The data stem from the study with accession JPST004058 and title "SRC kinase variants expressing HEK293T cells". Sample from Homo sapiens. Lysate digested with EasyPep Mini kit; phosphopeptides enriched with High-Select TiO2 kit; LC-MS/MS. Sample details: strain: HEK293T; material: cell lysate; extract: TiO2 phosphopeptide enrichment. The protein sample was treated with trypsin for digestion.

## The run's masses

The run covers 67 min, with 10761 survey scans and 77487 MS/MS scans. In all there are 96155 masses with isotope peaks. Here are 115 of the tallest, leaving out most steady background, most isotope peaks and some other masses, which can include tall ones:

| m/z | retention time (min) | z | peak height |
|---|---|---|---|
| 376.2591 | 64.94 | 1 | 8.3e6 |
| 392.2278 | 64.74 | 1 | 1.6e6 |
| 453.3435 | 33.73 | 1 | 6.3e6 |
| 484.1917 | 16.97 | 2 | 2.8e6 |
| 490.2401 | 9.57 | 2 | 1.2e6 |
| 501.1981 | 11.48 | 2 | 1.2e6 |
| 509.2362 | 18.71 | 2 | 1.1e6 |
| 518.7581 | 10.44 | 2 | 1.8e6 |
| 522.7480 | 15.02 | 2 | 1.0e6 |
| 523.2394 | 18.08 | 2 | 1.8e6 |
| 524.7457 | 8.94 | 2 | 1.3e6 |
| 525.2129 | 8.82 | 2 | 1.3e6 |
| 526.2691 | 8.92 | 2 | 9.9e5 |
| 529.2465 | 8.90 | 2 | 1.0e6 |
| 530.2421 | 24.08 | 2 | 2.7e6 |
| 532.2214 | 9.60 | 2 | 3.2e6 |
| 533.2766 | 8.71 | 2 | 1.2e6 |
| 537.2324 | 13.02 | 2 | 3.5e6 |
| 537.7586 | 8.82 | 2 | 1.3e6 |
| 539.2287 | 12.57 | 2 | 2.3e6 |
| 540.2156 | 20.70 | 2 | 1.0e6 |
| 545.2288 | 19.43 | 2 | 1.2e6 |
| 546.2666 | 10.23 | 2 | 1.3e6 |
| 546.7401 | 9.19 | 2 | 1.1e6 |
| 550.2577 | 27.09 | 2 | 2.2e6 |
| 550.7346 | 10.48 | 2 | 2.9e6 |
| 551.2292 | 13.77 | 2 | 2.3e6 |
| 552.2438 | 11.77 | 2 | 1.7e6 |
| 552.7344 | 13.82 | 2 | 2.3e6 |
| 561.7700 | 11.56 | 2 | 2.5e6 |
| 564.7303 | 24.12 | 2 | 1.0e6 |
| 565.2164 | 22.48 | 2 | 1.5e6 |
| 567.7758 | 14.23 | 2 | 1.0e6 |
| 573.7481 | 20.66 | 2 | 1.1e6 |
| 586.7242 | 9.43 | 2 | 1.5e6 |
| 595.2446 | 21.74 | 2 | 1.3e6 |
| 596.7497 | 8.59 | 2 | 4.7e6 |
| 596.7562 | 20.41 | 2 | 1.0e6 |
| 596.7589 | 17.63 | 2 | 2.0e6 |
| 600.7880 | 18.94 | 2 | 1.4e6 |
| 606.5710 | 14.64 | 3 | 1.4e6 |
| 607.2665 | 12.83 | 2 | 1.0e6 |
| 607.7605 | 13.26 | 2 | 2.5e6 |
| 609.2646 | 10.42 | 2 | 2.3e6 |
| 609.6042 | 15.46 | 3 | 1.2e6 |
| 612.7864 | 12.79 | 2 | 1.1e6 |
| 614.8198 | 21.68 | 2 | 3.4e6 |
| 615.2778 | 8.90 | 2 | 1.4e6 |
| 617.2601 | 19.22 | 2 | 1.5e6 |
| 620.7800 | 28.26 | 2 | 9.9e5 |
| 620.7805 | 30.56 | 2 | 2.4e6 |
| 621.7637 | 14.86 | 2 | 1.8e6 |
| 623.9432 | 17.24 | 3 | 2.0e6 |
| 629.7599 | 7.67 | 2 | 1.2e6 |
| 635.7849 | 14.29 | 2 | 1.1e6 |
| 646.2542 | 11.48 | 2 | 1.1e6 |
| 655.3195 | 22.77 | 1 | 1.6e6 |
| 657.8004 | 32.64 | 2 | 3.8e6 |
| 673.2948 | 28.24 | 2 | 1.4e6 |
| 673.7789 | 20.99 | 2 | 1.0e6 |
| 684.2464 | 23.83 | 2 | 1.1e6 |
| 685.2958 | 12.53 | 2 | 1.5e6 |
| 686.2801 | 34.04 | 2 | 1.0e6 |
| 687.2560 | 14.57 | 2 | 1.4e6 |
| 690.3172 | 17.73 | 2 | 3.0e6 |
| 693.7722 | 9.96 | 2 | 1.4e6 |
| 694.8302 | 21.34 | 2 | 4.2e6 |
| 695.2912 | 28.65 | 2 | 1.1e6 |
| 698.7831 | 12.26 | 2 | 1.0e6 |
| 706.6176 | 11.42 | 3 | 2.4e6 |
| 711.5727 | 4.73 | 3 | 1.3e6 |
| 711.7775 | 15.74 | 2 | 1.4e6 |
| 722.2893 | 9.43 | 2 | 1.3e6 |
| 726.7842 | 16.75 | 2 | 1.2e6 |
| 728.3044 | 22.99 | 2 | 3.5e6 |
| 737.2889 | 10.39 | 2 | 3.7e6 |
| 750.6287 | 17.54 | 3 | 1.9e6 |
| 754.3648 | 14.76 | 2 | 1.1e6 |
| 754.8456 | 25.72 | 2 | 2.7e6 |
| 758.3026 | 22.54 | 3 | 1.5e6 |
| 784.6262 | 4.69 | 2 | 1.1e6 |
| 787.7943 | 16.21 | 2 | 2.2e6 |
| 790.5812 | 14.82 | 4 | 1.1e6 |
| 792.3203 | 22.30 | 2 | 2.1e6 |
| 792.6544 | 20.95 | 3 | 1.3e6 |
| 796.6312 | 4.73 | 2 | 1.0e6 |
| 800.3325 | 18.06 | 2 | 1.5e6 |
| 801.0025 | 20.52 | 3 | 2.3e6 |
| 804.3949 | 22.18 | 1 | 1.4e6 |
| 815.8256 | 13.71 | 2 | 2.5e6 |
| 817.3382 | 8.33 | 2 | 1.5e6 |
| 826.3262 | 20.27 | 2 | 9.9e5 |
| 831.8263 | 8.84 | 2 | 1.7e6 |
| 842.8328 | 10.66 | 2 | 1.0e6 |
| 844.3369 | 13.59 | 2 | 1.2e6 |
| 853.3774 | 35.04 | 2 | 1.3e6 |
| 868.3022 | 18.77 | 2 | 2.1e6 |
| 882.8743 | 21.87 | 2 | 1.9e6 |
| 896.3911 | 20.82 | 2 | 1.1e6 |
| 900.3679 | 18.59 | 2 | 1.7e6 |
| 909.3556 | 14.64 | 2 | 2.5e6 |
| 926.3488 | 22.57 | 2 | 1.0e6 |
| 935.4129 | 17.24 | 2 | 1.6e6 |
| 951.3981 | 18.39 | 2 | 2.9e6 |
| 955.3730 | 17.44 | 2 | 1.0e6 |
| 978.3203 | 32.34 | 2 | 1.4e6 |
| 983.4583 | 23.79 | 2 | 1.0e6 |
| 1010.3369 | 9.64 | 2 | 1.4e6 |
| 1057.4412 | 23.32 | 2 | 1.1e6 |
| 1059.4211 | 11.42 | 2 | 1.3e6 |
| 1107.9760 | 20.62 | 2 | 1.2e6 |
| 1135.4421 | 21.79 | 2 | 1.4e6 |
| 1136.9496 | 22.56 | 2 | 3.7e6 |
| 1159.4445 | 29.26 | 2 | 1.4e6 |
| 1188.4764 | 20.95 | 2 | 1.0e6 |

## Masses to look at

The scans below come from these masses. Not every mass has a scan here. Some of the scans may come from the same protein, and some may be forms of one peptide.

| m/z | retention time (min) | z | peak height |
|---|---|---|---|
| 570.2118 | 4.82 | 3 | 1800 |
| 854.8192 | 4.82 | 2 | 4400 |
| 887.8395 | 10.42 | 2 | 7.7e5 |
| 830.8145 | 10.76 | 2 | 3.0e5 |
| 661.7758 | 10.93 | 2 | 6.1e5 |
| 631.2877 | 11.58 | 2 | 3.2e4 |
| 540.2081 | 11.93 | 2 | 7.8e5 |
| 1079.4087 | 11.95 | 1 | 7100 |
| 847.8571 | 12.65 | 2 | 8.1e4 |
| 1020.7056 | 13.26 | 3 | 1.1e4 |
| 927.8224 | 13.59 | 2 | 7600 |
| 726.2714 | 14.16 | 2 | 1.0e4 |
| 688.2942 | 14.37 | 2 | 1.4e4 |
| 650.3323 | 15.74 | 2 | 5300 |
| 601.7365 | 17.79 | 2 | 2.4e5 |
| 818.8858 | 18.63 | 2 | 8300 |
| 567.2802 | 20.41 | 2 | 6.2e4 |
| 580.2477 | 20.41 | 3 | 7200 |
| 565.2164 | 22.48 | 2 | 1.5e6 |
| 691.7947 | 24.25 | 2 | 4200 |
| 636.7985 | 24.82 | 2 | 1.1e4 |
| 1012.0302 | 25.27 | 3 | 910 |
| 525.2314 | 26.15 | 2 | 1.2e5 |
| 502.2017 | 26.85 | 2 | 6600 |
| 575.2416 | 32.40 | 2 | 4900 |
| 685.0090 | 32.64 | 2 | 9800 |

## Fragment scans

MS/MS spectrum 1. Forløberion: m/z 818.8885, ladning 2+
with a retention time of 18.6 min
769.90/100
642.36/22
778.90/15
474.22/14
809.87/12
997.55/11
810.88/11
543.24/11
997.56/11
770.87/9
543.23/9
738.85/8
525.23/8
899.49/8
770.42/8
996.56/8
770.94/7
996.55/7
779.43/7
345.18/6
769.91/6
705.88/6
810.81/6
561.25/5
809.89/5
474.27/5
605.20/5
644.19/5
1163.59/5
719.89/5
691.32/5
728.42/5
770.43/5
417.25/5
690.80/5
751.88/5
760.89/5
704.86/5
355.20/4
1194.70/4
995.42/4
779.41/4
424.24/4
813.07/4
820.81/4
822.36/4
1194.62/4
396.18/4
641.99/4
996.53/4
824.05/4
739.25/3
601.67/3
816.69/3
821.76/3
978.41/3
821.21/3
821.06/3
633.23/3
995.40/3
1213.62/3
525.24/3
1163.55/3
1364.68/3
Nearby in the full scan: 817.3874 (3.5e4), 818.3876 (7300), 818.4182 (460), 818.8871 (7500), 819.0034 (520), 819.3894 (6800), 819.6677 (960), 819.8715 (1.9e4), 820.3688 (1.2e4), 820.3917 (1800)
Peak annotations:
769.90 → parent-H3PO4++
642.36 → y5
474.22 → b4
809.87 → parent-H2O++
543.24 → b5-H3PO4
899.49 → y7
996.55 → y8
345.18 → b3
355.20 → PKE internal
995.42 → b8
1194.62 → y10-H3PO4
1163.55 → y9
1364.68 → b12-H3PO4
Proposed sequence: (ac)-SKSES(ph)PKEPEQLR
Est. probability: 99%
Other possibilities: none

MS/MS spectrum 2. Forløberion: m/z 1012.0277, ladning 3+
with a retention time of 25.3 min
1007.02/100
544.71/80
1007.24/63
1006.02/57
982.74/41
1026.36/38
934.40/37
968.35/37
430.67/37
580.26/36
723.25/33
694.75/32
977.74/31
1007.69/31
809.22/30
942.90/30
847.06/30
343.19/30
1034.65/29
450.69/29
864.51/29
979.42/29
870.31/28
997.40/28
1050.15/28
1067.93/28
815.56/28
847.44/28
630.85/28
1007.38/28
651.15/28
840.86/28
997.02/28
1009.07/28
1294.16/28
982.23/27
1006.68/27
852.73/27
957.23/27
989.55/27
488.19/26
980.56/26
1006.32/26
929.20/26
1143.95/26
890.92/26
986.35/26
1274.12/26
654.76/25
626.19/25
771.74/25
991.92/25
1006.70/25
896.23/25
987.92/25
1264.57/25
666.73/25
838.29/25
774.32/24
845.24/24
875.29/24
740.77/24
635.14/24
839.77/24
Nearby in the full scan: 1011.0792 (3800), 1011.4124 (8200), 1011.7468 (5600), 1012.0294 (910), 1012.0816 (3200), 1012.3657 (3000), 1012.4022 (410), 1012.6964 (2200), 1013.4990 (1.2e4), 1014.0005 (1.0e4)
Peak annotations:
544.71 → y12++
1006.02 → parent-H2O+++
968.35 → y20++
430.67 → y8++
723.25 → y15++
694.75 → y14++
488.19 → b7-H2O
771.74 → y16-H2O++
Proposed sequence: GGGGYGGSGDGYNGFGNDGGY(ph)GGGGPGY(ph)SGGSR
Est. probability: 20%
Other possibilities: GGGGYGGSGDGYNGFGNDGGY(ph)GGGGPGYS(ph)GGSR - 15%; GGGGY(ph)GGSGDGYNGFGNDGGYGGGGPGY(ph)SGGSR - 5%
The peaks do not settle the modification site.

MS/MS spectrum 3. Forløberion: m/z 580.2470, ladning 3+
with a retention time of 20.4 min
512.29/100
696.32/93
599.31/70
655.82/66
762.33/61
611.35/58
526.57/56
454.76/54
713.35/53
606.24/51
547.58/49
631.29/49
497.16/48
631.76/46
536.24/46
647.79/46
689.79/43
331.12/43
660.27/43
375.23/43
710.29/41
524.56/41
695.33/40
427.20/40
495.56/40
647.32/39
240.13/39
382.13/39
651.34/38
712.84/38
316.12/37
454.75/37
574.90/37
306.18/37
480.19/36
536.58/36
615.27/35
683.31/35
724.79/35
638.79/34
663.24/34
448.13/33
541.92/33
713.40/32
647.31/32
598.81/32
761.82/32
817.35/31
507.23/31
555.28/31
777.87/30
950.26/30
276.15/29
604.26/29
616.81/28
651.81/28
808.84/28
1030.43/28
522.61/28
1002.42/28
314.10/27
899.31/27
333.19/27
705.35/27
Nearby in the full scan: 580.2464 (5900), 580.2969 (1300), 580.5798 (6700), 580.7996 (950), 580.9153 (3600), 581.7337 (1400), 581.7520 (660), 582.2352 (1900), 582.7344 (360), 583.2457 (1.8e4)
Peak annotations:
512.29 → y4
655.82 → y12-H3PO4++
611.35 → y5
547.58 → parent-H3PO4+++
647.79 → y11++
331.12 → b3
375.23 → y3
712.84 → y13-H3PO4++
316.12 → NNS internal
454.75 → y8-H3PO4++
306.18 → y5++
683.31 → b13-H3PO4++
638.79 → y11-H2O++
598.81 → y11-H3PO4++
761.82 → y13++
817.35 → y14-H2O++
555.28 → y10-H3PO4++
276.15 → y2
604.26 → y10++
1030.43 → b10-H3PO4
314.10 → b3-NH3
Proposed sequence: SENNSSNS(ph)DIVHVEK
Est. probability: 80%
Other possibilities: SENNSS(ph)NSDIVHVEK - 20%
The peaks do not settle the modification site.

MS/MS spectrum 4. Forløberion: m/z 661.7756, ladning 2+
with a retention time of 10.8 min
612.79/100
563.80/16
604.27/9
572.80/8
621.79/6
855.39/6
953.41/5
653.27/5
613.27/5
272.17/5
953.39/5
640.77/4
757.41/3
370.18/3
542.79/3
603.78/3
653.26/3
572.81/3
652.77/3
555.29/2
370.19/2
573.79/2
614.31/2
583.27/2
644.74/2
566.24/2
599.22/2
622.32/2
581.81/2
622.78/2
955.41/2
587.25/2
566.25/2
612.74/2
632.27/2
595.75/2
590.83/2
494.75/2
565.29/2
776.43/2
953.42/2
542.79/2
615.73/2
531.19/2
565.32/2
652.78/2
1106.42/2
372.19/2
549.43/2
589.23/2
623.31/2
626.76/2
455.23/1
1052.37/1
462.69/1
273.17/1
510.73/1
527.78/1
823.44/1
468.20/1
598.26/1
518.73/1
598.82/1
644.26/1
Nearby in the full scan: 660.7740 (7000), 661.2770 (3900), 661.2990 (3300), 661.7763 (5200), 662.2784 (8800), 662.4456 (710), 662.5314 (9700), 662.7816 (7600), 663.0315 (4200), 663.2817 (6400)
Peak annotations:
612.79 → parent-H3PO4++
855.39 → y6
953.41 → b8-H3PO4
272.17 → y2
757.41 → y6-H3PO4
370.18 → b4-H3PO4
653.26 → parent-NH3++
652.77 → parent-H2O++
531.19 → y8-H2O++
273.17 → a3
Proposed sequence: SRGS(ph)PRYS(ph)PR
Est. probability: 30%
Other possibilities: S(ph)RGSPRYS(ph)PR - 20%
The peaks do not settle the modification site.

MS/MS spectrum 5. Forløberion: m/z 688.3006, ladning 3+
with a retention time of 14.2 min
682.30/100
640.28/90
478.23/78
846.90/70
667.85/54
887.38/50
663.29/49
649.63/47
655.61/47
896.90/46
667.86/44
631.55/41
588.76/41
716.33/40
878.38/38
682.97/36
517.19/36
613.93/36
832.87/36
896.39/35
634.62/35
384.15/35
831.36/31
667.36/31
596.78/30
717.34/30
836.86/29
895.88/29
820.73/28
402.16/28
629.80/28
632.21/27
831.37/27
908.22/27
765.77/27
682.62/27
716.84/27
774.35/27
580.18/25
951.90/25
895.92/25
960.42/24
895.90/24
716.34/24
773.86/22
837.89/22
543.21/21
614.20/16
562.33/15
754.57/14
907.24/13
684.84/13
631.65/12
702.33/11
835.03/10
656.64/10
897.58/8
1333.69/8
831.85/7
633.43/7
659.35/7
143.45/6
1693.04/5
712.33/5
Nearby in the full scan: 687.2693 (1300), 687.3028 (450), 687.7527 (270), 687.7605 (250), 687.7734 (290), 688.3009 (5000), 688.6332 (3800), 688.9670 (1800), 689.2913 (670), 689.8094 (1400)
Peak annotations:
682.30 → parent-H2O+++
846.90 → y17-H3PO4++
887.38 → y17-NH3++
667.86 → y14-H3PO4++ 13C
517.19 → b5
384.15 → b4-H2O
831.36 → y16++
667.36 → y14-H3PO4++
596.78 → y11++
717.34 → y14++ 13C2
402.16 → b4
632.21 → b6
682.62 → parent-NH3+++
716.84 → y14++ 13C
895.90 → y17++
716.34 → y14++
773.86 → y15++
614.20 → b6-H2O
1333.69 → y14-H3PO4
Proposed sequence: GSQEDDPAATQRPPS(ph)NGGAK
Est. probability: 80%
Other possibilities: GSQEDDPAAT(ph)QRPPSNGGAK - 10%
The peaks do not settle the modification site.

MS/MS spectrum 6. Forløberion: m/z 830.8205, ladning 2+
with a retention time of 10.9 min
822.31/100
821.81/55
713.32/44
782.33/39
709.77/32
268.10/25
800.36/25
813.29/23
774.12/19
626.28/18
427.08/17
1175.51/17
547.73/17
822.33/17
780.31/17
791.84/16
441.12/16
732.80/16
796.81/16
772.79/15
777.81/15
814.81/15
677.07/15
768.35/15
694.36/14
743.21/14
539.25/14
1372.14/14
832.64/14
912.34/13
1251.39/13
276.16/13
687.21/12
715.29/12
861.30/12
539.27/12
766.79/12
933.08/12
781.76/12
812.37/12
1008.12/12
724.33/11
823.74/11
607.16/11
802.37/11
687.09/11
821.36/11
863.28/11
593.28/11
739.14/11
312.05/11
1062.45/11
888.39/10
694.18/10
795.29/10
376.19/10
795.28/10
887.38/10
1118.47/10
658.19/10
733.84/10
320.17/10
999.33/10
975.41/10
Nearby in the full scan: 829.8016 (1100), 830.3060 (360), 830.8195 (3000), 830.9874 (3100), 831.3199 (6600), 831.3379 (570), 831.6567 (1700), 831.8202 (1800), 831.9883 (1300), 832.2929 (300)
Peak annotations:
822.31 → parent-NH3++
821.81 → parent-H2O++
713.32 → y7
782.33 → y8-H2O
709.77 → y14++
800.36 → y8
626.28 → y6
1175.51 → y13
539.25 → y5
687.21 → b7
766.79 → y16++
888.39 → y9 13C
376.19 → y4
887.38 → y9
1118.47 → y12
Proposed sequence: QGGY(ph)GGSSSSSSYGSGR
Est. probability: 75%
Other possibilities: QGGYGGSS(ph)SSSSYGSGR - 10%; QGGYGGS(ph)SSSSSYGSGR - 10%
The peaks do not settle the modification site.

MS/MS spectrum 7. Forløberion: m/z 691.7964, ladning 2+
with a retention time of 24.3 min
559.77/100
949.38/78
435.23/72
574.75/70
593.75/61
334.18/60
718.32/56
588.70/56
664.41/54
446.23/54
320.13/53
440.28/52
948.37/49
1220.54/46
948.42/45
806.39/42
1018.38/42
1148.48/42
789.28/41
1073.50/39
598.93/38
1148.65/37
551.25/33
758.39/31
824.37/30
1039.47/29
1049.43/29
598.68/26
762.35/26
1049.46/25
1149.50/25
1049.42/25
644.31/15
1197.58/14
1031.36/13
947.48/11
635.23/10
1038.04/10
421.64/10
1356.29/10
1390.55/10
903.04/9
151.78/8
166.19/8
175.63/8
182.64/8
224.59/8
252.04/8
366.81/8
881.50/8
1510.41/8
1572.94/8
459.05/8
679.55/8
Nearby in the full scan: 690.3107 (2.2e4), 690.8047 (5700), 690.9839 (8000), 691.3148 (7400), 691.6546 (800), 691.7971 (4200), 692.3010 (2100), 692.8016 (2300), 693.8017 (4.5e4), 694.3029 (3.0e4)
Peak annotations:
435.23 → b4
574.75 → y9++
334.18 → b3
718.32 → y5
948.37 → y7
1148.48 → y9
1049.42 → y8
Proposed sequence: YAVTDDY(ph)QLSK
Est. probability: 85%
Other possibilities: none

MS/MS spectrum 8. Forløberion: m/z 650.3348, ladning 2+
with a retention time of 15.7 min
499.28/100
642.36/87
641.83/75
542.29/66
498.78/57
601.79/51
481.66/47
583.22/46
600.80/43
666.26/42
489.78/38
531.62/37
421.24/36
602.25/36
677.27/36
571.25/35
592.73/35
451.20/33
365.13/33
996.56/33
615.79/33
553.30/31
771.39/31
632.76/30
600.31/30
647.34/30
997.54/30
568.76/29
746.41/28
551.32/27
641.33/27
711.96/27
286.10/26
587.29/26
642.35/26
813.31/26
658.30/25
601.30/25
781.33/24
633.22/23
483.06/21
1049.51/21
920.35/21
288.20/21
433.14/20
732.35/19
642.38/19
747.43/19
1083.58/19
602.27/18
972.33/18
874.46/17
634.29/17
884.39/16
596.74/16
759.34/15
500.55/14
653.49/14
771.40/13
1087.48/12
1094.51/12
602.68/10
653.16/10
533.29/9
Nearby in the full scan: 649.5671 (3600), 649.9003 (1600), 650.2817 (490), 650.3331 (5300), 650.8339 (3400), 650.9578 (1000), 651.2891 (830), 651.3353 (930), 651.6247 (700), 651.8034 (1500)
Relative to scan 1, the neutral mass is about 337.11 Da lighter. Recurring here: scan 1's y5 and y8. Shifted by that mass: scan 1's b8 to 658.30 (b6 here).
Peak annotations:
642.36 → y5
641.83 → parent-NH3++
542.29 → y9++
498.78 → y8++
489.78 → y8-H2O++
996.56 → y8
641.33 → parent-H2O++
286.10 → b3-H2O
658.30 → b6
288.20 → y2
1083.58 → y9
884.39 → b8
771.40 → y6
533.29 → y9-H2O++
Proposed sequence: SESPKEPEQLR
Est. probability: 99%
Other possibilities: none

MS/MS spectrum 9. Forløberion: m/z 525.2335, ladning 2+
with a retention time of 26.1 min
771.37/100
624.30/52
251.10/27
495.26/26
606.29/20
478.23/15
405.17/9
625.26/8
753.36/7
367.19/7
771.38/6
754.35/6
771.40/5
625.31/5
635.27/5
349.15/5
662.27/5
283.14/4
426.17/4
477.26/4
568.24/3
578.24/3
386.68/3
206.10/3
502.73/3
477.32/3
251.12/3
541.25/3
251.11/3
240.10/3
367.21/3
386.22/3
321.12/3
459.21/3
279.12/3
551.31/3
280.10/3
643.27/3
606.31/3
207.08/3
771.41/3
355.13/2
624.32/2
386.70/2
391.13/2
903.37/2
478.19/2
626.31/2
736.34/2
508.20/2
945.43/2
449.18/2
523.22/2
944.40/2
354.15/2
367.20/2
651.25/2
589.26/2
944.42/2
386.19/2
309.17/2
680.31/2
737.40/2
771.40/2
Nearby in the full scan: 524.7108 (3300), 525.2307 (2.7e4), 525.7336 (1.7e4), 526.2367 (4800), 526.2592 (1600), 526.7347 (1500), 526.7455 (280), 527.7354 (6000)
Peak annotations:
771.37 → y6
624.30 → y5
251.10 → a2
495.26 → y4
606.29 → y5-H2O
478.23 → y4-NH3
405.17 → FEQ internal
753.36 → y6-H2O
367.19 → y3
754.35 → y6-NH3
349.15 → QYG internal
426.17 → b3
568.24 → YFEQ internal
459.21 → y7-NH3++
478.19 → EQYG internal
386.19 → y6++
Proposed sequence: DYFEQYGK
Est. probability: 99%
Other possibilities: none

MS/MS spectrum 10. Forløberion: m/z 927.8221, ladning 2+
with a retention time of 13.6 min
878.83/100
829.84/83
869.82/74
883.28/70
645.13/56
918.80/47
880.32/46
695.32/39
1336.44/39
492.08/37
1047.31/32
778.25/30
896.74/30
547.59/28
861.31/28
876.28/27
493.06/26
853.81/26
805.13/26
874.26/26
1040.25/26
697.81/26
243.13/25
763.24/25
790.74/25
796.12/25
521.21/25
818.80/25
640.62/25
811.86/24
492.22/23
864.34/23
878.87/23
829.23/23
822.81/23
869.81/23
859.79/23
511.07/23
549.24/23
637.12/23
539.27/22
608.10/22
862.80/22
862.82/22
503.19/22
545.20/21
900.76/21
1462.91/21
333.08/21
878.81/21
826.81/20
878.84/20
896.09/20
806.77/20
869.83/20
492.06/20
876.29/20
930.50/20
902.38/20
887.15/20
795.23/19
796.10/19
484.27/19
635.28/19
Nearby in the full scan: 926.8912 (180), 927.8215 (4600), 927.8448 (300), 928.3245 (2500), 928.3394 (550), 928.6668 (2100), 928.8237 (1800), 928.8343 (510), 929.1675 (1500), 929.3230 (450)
Peak annotations:
878.83 → parent-H3PO4++
918.80 → parent-H2O++
880.32 → y8
695.32 → y7-H3PO4
778.25 → y15++
806.77 → y16++
Proposed sequence: NQGGY(ph)GGSSSSSSYGS(ph)GR
Est. probability: 20%
Other possibilities: NQGGYGGS(ph)SSSSSYGS(ph)GR - 10%; NQGGY(ph)GGSSSSSS(ph)YGSGR - 5%
The peaks do not settle the modification site.

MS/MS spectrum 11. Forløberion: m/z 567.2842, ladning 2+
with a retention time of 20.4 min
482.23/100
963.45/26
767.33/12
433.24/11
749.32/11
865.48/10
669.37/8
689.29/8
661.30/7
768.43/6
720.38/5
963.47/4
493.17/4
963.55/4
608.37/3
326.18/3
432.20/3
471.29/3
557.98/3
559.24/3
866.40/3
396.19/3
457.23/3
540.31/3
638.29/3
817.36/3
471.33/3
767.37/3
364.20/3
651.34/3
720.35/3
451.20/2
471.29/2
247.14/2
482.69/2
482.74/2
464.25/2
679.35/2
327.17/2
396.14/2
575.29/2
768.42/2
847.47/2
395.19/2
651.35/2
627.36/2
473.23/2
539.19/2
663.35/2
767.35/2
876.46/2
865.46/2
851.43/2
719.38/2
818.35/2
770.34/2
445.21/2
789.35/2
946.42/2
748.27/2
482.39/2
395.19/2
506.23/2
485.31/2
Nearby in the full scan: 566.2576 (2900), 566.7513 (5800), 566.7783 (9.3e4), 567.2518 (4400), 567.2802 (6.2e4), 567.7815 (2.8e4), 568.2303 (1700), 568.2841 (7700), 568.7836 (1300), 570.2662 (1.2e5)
Peak annotations:
482.23 → y8++
963.45 → y8
767.33 → y6
433.24 → y8-H3PO4++
749.32 → y6-H2O
865.48 → y8-H3PO4
669.37 → y6-H3PO4
689.29 → PVES(ph)PV internal
768.43 → y7-H3PO4
493.17 → PVES(ph) internal
471.29 → y4
866.40 → y7
540.31 → y5-H3PO4
638.29 → y5
473.23 → y8-H2O++
946.42 → y8-NH3
Proposed sequence: AVPVES(ph)PVQK
Est. probability: 99%
Other possibilities: none

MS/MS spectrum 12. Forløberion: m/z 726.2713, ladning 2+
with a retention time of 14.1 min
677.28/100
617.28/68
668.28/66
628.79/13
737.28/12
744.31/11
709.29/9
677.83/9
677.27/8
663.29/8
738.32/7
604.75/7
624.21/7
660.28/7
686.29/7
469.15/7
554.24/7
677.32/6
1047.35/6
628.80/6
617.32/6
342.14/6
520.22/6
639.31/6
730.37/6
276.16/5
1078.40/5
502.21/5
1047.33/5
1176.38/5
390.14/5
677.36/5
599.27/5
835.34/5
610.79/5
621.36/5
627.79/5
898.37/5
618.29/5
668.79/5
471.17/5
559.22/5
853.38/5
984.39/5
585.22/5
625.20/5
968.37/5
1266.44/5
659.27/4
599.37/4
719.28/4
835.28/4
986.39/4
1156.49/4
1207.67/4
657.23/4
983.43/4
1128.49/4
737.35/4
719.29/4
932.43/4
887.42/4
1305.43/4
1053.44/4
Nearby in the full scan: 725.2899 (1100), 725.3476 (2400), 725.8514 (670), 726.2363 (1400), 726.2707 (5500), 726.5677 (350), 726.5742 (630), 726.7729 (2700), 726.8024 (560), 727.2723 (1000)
Peak annotations:
677.28 → parent-H3PO4++
617.28 → y5
737.28 → b7-H3PO4
624.21 → b6-H3PO4
1047.35 → b9
520.22 → y4
730.37 → y6
1078.40 → b10-H3PO4
502.21 → y4-H2O
1176.38 → b10
599.27 → y5-H2O
471.17 → PDEE internal
984.39 → y8
625.20 → y10-NH3++
1266.44 → y10
835.28 → b7
1305.43 → b11
Proposed sequence: KGS(ph)DSS(ph)IPDEEK
Est. probability: 55%
Other possibilities: KGS(ph)DS(ph)SIPDEEK - 35%; KGSDS(ph)S(ph)IPDEEK - 5%
The peaks do not settle the modification site.

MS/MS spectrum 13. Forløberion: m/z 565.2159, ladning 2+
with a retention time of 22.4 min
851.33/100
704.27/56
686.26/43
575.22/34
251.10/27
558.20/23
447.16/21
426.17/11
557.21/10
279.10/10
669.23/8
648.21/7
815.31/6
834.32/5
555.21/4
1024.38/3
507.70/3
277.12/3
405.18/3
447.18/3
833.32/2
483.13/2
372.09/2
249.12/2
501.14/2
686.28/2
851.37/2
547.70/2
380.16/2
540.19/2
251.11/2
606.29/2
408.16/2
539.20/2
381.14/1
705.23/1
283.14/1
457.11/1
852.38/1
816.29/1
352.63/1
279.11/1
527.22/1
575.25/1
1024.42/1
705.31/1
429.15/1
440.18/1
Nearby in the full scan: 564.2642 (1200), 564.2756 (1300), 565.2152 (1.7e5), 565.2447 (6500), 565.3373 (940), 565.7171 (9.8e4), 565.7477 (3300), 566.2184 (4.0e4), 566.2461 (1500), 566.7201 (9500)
Against scan 9, this peptide measures about 79.96 Da heavier. Shared peaks include scan 9's b3. Moved by the same mass: that scan's y3 to 447.16, y4 to 575.22, y5 to 704.27, y6 to 851.33.
Peak annotations:
851.33 → y6
704.27 → y5
686.26 → y5-H2O
575.22 → y4
251.10 → a2
558.20 → y4-NH3
447.16 → y3
426.17 → b3
557.21 → y4-H2O
279.10 → b2
648.21 → FEQY(ph) internal
555.21 → b4
507.70 → y7++
277.12 → FE internal
405.18 → FEQ internal
833.32 → y6-H2O
483.13 → EQY(ph)-H2O internal
372.09 → QY(ph) internal
249.12 → FE-CO internal
501.14 → EQY(ph) internal
408.16 → b3-H2O
352.63 → y5++
429.15 → y3-H2O
440.18 → YFE internal
Proposed sequence: DYFEQY(ph)GK
Est. probability: 99%
Other possibilities: none

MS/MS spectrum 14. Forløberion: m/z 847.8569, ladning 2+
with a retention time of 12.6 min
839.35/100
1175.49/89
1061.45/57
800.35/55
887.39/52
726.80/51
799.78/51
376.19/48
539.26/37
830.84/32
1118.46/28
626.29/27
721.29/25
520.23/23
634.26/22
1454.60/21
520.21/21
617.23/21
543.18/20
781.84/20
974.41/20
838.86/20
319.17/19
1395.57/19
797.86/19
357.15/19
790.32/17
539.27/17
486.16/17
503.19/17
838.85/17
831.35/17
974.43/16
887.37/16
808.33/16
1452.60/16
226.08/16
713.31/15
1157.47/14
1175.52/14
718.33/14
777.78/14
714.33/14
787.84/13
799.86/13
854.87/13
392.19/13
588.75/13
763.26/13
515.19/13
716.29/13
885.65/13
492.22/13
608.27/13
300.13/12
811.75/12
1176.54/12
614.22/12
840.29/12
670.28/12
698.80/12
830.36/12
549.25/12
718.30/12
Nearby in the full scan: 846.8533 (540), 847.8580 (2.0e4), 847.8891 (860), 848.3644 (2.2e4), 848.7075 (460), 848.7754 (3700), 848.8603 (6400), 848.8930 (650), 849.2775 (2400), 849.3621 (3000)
Peak annotations:
839.35 → parent-NH3++
1175.49 → y13
1061.45 → y11
800.35 → y8
887.39 → y9
726.80 → y16++
376.19 → y4
539.26 → y5
1118.46 → y12
626.29 → y6
721.29 → b8
634.26 → b7
520.21 → b5
617.23 → b7-NH3
781.84 → y17-H2O++
974.41 → y10
319.17 → y3
1395.57 → y15
357.15 → b4
790.32 → b9-H2O
503.19 → b5-NH3
838.85 → parent-H2O++
808.33 → b9
1452.60 → y16
226.08 → b2-NH3
713.31 → y7
1157.47 → y13-H2O
492.22 → a5
608.27 → y6-H2O
300.13 → b3
718.30 → y16-NH3++
Proposed sequence: NQGGYGGSSSSSSYGSGR
Est. probability: 99%
Other possibilities: none

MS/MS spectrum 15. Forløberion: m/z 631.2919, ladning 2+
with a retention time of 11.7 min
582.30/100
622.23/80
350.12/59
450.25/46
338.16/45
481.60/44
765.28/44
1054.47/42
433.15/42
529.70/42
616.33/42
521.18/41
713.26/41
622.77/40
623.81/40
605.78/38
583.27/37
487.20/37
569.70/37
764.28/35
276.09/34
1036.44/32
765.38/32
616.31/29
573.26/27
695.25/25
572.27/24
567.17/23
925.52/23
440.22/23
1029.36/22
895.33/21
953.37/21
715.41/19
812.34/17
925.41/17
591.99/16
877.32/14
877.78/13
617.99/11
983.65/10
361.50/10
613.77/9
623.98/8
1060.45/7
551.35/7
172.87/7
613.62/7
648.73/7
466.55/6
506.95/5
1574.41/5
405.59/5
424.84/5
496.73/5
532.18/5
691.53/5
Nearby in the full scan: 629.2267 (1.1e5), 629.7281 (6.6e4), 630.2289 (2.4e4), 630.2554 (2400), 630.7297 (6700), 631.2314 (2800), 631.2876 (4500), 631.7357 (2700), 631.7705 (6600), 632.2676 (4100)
Peak annotations:
582.30 → parent-H3PO4++
450.25 → b4
713.26 → y5
622.77 → parent-NH3++
1036.44 → y8-NH3
695.25 → y5-H2O
812.34 → y6
925.41 → y7
Proposed sequence: AHQLVHEGY(ph)K
Est. probability: 90%
Other possibilities: none

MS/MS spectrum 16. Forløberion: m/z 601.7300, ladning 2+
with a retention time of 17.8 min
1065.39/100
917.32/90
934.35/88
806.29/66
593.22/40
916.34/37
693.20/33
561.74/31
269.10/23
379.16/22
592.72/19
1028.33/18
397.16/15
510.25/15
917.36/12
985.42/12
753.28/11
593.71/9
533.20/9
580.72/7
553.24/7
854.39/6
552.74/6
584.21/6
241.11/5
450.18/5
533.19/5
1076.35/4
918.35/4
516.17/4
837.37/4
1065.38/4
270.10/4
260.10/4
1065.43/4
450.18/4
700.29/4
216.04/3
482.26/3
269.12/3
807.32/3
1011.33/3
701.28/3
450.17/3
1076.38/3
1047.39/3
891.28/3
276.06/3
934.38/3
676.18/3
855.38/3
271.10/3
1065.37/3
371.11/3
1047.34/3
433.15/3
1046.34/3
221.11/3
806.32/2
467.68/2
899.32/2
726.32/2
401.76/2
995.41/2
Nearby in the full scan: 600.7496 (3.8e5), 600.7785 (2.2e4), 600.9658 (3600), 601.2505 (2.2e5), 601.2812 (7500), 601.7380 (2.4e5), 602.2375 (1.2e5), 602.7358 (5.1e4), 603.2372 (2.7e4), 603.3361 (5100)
Peak annotations:
1065.39 → y7
917.32 → y6-NH3
934.35 → y6
806.29 → y5
593.22 → parent-NH3++
916.34 → y6-H2O
693.20 → y4
269.10 → b2
379.16 → b3-H2O
592.72 → parent-H2O++
1028.33 → b7
397.16 → b3
510.25 → b4
753.28 → b5
533.20 → y7++
553.24 → parent-H3PO4++ 13C
552.74 → parent-H3PO4++
241.11 → a2
450.18 → y3
1047.39 → y7-H2O
276.06 → C(cam)D internal
676.18 → y4-NH3
433.15 → y3-NH3
467.68 → y6++
Proposed sequence: HMQLY(ph)C(cam)DR
Est. probability: 99%
Other possibilities: none

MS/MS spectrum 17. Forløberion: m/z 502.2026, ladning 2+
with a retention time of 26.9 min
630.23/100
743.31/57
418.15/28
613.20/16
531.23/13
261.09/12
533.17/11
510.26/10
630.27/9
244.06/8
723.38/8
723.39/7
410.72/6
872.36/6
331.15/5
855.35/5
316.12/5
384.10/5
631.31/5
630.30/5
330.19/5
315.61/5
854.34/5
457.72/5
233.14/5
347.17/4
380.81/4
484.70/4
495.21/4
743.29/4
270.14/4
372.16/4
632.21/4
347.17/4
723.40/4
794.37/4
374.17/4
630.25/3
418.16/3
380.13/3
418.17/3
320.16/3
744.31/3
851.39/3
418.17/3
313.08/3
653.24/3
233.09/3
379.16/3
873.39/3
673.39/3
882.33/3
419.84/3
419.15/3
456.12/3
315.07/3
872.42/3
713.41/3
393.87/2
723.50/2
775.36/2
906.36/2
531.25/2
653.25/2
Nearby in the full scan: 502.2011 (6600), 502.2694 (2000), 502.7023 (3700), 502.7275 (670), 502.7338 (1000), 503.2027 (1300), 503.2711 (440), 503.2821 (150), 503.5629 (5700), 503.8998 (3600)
Peak annotations:
630.23 → y4
743.31 → y5
418.15 → y2
613.20 → y4-NH3
261.09 → b2
533.17 → y3
872.36 → y6
315.61 → y4++
854.34 → y6-H2O
372.16 → y5++
374.17 → b3
233.09 → a2
456.12 → PDY(ph) internal
Proposed sequence: MELPDY(ph)R
Est. probability: 99%
Other possibilities: none

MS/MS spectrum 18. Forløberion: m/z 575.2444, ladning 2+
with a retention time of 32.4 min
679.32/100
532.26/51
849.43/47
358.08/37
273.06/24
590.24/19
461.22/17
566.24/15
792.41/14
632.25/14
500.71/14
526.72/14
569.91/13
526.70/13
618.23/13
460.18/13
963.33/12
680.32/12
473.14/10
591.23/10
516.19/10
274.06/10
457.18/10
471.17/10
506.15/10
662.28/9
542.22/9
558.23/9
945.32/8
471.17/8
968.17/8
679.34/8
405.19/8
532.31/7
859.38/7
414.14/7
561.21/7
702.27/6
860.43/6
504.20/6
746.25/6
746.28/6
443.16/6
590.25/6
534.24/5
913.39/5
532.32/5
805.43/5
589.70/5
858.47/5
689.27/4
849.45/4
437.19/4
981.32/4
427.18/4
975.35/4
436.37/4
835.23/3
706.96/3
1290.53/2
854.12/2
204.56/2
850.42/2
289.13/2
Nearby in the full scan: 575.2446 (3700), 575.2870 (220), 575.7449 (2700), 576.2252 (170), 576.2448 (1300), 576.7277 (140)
Peak annotations:
679.32 → y6
532.26 → y5
849.43 → y8
358.08 → b3
273.06 → a2
590.24 → a5
461.22 → y4
566.24 → parent-H2O++
792.41 → y7
618.23 → b5
471.17 → b4
414.14 → Y(ph)GL internal
561.21 → Y(ph)GLF internal
746.28 → b7
689.27 → b6
289.13 → y2-H2O
Proposed sequence: GY(ph)GLFAGPC(cam)K
Est. probability: 99%
Other possibilities: none

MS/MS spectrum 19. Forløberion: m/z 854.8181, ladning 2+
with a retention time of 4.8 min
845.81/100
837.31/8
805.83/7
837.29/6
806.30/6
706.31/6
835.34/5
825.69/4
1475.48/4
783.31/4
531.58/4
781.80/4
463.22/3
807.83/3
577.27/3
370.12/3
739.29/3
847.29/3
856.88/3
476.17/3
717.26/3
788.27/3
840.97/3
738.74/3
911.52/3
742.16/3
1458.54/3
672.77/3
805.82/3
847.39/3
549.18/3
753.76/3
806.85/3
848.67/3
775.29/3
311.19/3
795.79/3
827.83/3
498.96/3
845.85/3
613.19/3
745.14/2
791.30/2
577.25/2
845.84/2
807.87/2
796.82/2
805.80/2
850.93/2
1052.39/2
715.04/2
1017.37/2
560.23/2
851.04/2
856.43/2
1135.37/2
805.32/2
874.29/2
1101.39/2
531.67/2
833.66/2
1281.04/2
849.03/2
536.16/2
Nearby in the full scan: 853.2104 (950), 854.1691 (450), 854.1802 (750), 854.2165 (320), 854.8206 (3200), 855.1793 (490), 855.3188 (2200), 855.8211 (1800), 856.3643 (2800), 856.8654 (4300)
Peak annotations:
845.81 → parent-H2O++
805.83 → parent-H3PO4++
706.31 → y6
835.34 → y7
1475.48 → b11
463.22 → y4
370.12 → b3-H2O
717.26 → y11-NH3++
577.25 → y5
560.23 → y5-NH3
874.29 → b6
Proposed sequence: EEEDY(ph)KEENNDSK
Est. probability: 90%
Other possibilities: none

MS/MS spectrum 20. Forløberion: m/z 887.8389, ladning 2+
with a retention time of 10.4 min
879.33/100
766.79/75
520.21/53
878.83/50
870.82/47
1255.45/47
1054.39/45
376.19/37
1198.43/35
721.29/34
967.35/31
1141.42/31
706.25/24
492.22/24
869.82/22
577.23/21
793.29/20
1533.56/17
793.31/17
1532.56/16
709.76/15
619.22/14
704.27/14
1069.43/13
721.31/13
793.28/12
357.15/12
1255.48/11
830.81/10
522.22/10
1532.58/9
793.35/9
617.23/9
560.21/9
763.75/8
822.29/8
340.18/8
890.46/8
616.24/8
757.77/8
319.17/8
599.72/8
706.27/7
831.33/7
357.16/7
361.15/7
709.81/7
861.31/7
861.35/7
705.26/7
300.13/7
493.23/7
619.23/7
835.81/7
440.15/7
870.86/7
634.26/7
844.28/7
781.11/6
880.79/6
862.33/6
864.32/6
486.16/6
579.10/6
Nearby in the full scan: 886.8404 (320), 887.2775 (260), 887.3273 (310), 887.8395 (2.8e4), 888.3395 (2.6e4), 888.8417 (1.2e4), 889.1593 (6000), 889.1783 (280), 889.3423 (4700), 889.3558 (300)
Compared with scan 14, the neutral mass is about 79.96 Da heavier. The peaks in common include that scan's b3, b4, b5, b7, b8, y3 and y4. Moved by the same mass: scan 14's y5 to 619.22, y6 to 706.25, y7 to 793.29, y9 to 967.35, y10 to 1054.39.
Peak annotations:
879.33 → parent-NH3++
766.79 → y16++
520.21 → b5
878.83 → parent-H2O++
1255.45 → y13
1054.39 → y10
376.19 → y4
1198.43 → y12
721.29 → b8
967.35 → y9
1141.42 → y11
706.25 → y6
492.22 → a5
577.23 → b6
793.29 → y7
1533.56 → y16 13C
1532.56 → y16
709.76 → y14++
619.22 → y5
704.27 → b8-NH3
1069.43 → b12
357.15 → b4
830.81 → y17++
617.23 → b7-NH3
560.21 → b6-NH3
822.29 → y17-NH3++
616.24 → b7-H2O
757.77 → y16-H2O++
319.17 → y3
599.72 → y12++
300.13 → b3
619.23 → y13-H2O++
634.26 → b7
Proposed sequence: NQGGYGGSSSSSSY(ph)GSGR
Est. probability: 99%
Other possibilities: none

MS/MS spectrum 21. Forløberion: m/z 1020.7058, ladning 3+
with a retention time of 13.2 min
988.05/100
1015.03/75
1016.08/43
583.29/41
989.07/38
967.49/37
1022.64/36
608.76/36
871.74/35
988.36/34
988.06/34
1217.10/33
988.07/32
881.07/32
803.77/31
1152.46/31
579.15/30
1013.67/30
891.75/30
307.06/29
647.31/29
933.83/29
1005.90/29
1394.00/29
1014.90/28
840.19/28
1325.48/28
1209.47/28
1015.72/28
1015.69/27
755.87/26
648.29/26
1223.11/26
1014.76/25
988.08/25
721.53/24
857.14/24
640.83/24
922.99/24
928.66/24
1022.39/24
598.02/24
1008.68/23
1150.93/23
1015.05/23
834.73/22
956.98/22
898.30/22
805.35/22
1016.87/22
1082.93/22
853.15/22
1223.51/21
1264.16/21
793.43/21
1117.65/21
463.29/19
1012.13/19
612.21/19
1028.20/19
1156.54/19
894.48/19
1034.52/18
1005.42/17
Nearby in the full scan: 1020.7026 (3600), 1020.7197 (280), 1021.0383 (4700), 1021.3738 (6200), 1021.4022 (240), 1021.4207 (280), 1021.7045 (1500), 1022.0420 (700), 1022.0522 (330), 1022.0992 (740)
Peak annotations:
988.05 → parent-H3PO4+++
1015.03 → parent-NH3+++
1150.93 → y20++
463.29 → y4
Proposed sequence: NY(ph)AESDHSEDEDNDNNS(ph)ATAEESTKK
Est. probability: 10%
Other possibilities: NY(ph)AESDHSEDEDNDNNSATAEES(ph)TKK - 10%; NY(ph)AES(ph)DHSEDEDNDNNSATAEESTKK - 10%; NY(ph)AESDHSEDEDNDNNSAT(ph)AEESTKK - 10%
The peaks do not settle the modification site.

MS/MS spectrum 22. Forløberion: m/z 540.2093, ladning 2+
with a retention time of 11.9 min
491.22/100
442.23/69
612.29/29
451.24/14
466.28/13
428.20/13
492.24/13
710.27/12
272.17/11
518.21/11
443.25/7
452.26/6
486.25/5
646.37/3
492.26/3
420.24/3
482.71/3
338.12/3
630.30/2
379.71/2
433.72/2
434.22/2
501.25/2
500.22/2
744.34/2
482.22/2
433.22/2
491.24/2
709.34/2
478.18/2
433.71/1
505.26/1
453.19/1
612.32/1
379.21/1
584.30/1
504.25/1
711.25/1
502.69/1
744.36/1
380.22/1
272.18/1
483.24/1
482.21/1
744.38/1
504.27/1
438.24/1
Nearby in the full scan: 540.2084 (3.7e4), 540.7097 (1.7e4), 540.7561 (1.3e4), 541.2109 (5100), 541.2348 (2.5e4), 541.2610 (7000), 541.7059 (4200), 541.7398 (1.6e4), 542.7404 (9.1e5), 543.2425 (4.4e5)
Peak annotations:
491.22 → parent-H3PO4++
428.20 → y6++
710.27 → b6-H3PO4
272.17 → y2
478.18 → b4
379.21 → y6-H3PO4++
504.25 → y4-H3PO4
502.69 → y7-H2O++
Proposed sequence: GS(ph)PRYS(ph)PR
Est. probability: 90%
Other possibilities: none

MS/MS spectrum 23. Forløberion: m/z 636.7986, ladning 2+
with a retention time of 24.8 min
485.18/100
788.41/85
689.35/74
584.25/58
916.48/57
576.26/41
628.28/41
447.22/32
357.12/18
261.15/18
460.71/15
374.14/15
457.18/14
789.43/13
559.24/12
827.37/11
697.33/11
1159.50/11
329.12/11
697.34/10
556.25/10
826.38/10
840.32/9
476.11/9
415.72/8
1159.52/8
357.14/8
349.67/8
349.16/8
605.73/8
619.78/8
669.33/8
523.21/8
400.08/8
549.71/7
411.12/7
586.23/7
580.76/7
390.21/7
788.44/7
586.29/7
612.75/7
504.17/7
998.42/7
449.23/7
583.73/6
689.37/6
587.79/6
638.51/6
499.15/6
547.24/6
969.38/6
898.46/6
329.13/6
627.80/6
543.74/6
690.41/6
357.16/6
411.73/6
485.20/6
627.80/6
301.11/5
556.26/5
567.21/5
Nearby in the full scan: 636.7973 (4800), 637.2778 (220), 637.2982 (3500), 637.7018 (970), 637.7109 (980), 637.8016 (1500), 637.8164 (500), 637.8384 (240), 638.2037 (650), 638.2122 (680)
Peak annotations:
485.18 → b3
788.41 → y7
689.35 → y6
584.25 → b4
916.48 → y8
576.26 → y5
628.28 → parent-NH3++
447.22 → y4
357.12 → b2
261.15 → y2
457.18 → a3
559.24 → y5-NH3
1159.50 → y9
329.12 → a2
697.34 → b5
556.25 → a4
826.38 → b6
898.46 → y8-H2O
627.80 → parent-H2O++
567.21 → b4-NH3
Proposed sequence: LY(ph)QVLEGENK
Est. probability: 99%
Other possibilities: none

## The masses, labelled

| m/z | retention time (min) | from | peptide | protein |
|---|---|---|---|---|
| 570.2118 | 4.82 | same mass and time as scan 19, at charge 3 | EEEDY(ph)KEENNDSK | BMS1 |
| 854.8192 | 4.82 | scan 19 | EEEDY(ph)KEENNDSK | BMS1 |
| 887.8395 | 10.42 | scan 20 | NQGGYGGSSSSSSY(ph)GSGR | HNRNPA1 (or a close relative) |
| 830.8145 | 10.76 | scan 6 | QGGY(ph)GGSSSSSSYGSGR (site uncertain) | HNRNPA1 (or a close relative) |
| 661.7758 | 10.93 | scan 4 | SRGS(ph)PRYS(ph)PR (only a guess) | SRSF1, if the peptide is right |
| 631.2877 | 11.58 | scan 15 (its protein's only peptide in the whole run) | AHQLVHEGY(ph)K | PPP6C (rests on one peptide) |
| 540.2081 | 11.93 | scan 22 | GS(ph)PRYS(ph)PR | SRSF1 |
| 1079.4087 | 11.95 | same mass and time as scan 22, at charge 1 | GS(ph)PRYS(ph)PR | SRSF1 |
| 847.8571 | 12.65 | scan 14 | NQGGYGGSSSSSSYGSGR | HNRNPA1 (or a close relative) |
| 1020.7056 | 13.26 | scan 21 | NY(ph)AESDHSEDEDNDNNS(ph)ATAEESTKK (only a guess) | RERE, if the peptide is right |
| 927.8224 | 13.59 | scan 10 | NQGGY(ph)GGSSSSSSYGS(ph)GR (only a guess) | HNRNPA1 (or a close relative), if the peptide is right |
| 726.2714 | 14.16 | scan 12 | KGS(ph)DSS(ph)IPDEEK (site uncertain) | JMJD1C |
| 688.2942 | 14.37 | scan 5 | GSQEDDPAATQRPPS(ph)NGGAK (site uncertain) | TCF20 |
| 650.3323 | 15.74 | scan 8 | SESPKEPEQLR | HNRNPA1 (or a close relative) |
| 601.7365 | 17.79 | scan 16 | HMQLY(ph)C(cam)DR | MCM5 |
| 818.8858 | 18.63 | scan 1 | (ac)-SKSES(ph)PKEPEQLR | HNRNPA1 (or a close relative) |
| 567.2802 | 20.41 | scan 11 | AVPVES(ph)PVQK | SLC35B2 |
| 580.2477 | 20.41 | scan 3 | SENNSSNS(ph)DIVHVEK (site uncertain) | BCL2L13 |
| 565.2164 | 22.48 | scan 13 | DYFEQY(ph)GK | HNRNPA1 (or a close relative) |
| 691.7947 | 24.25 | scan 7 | YAVTDDY(ph)QLSK | MAPKAPK3 |
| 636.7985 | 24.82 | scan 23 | LY(ph)QVLEGENK | HAUS3 |
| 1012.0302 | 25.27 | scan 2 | GGGGYGGSGDGYNGFGNDGGY(ph)GGGGPGY(ph)SGGSR (only a guess) | HNRNPA1, if the peptide is right |
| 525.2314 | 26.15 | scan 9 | DYFEQYGK | HNRNPA1 (or a close relative) |
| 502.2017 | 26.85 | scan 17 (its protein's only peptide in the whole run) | MELPDY(ph)R | NDUFB3 (rests on one peptide) |
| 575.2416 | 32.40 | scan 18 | GY(ph)GLFAGPC(cam)K | PRKDC |
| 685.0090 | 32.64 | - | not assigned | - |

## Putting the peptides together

- Scans 1, 6, 8, 9, 13, 14 and 20: 5 peptides of Heterogeneous nuclear ribonucleoprotein A1 (HNRNPA1, P09651). These scans cover residues 2-14, 123-130 and 353-370 of its 372 residues. Each could also come from a close relative. Scans 2 and 10 may belong here too.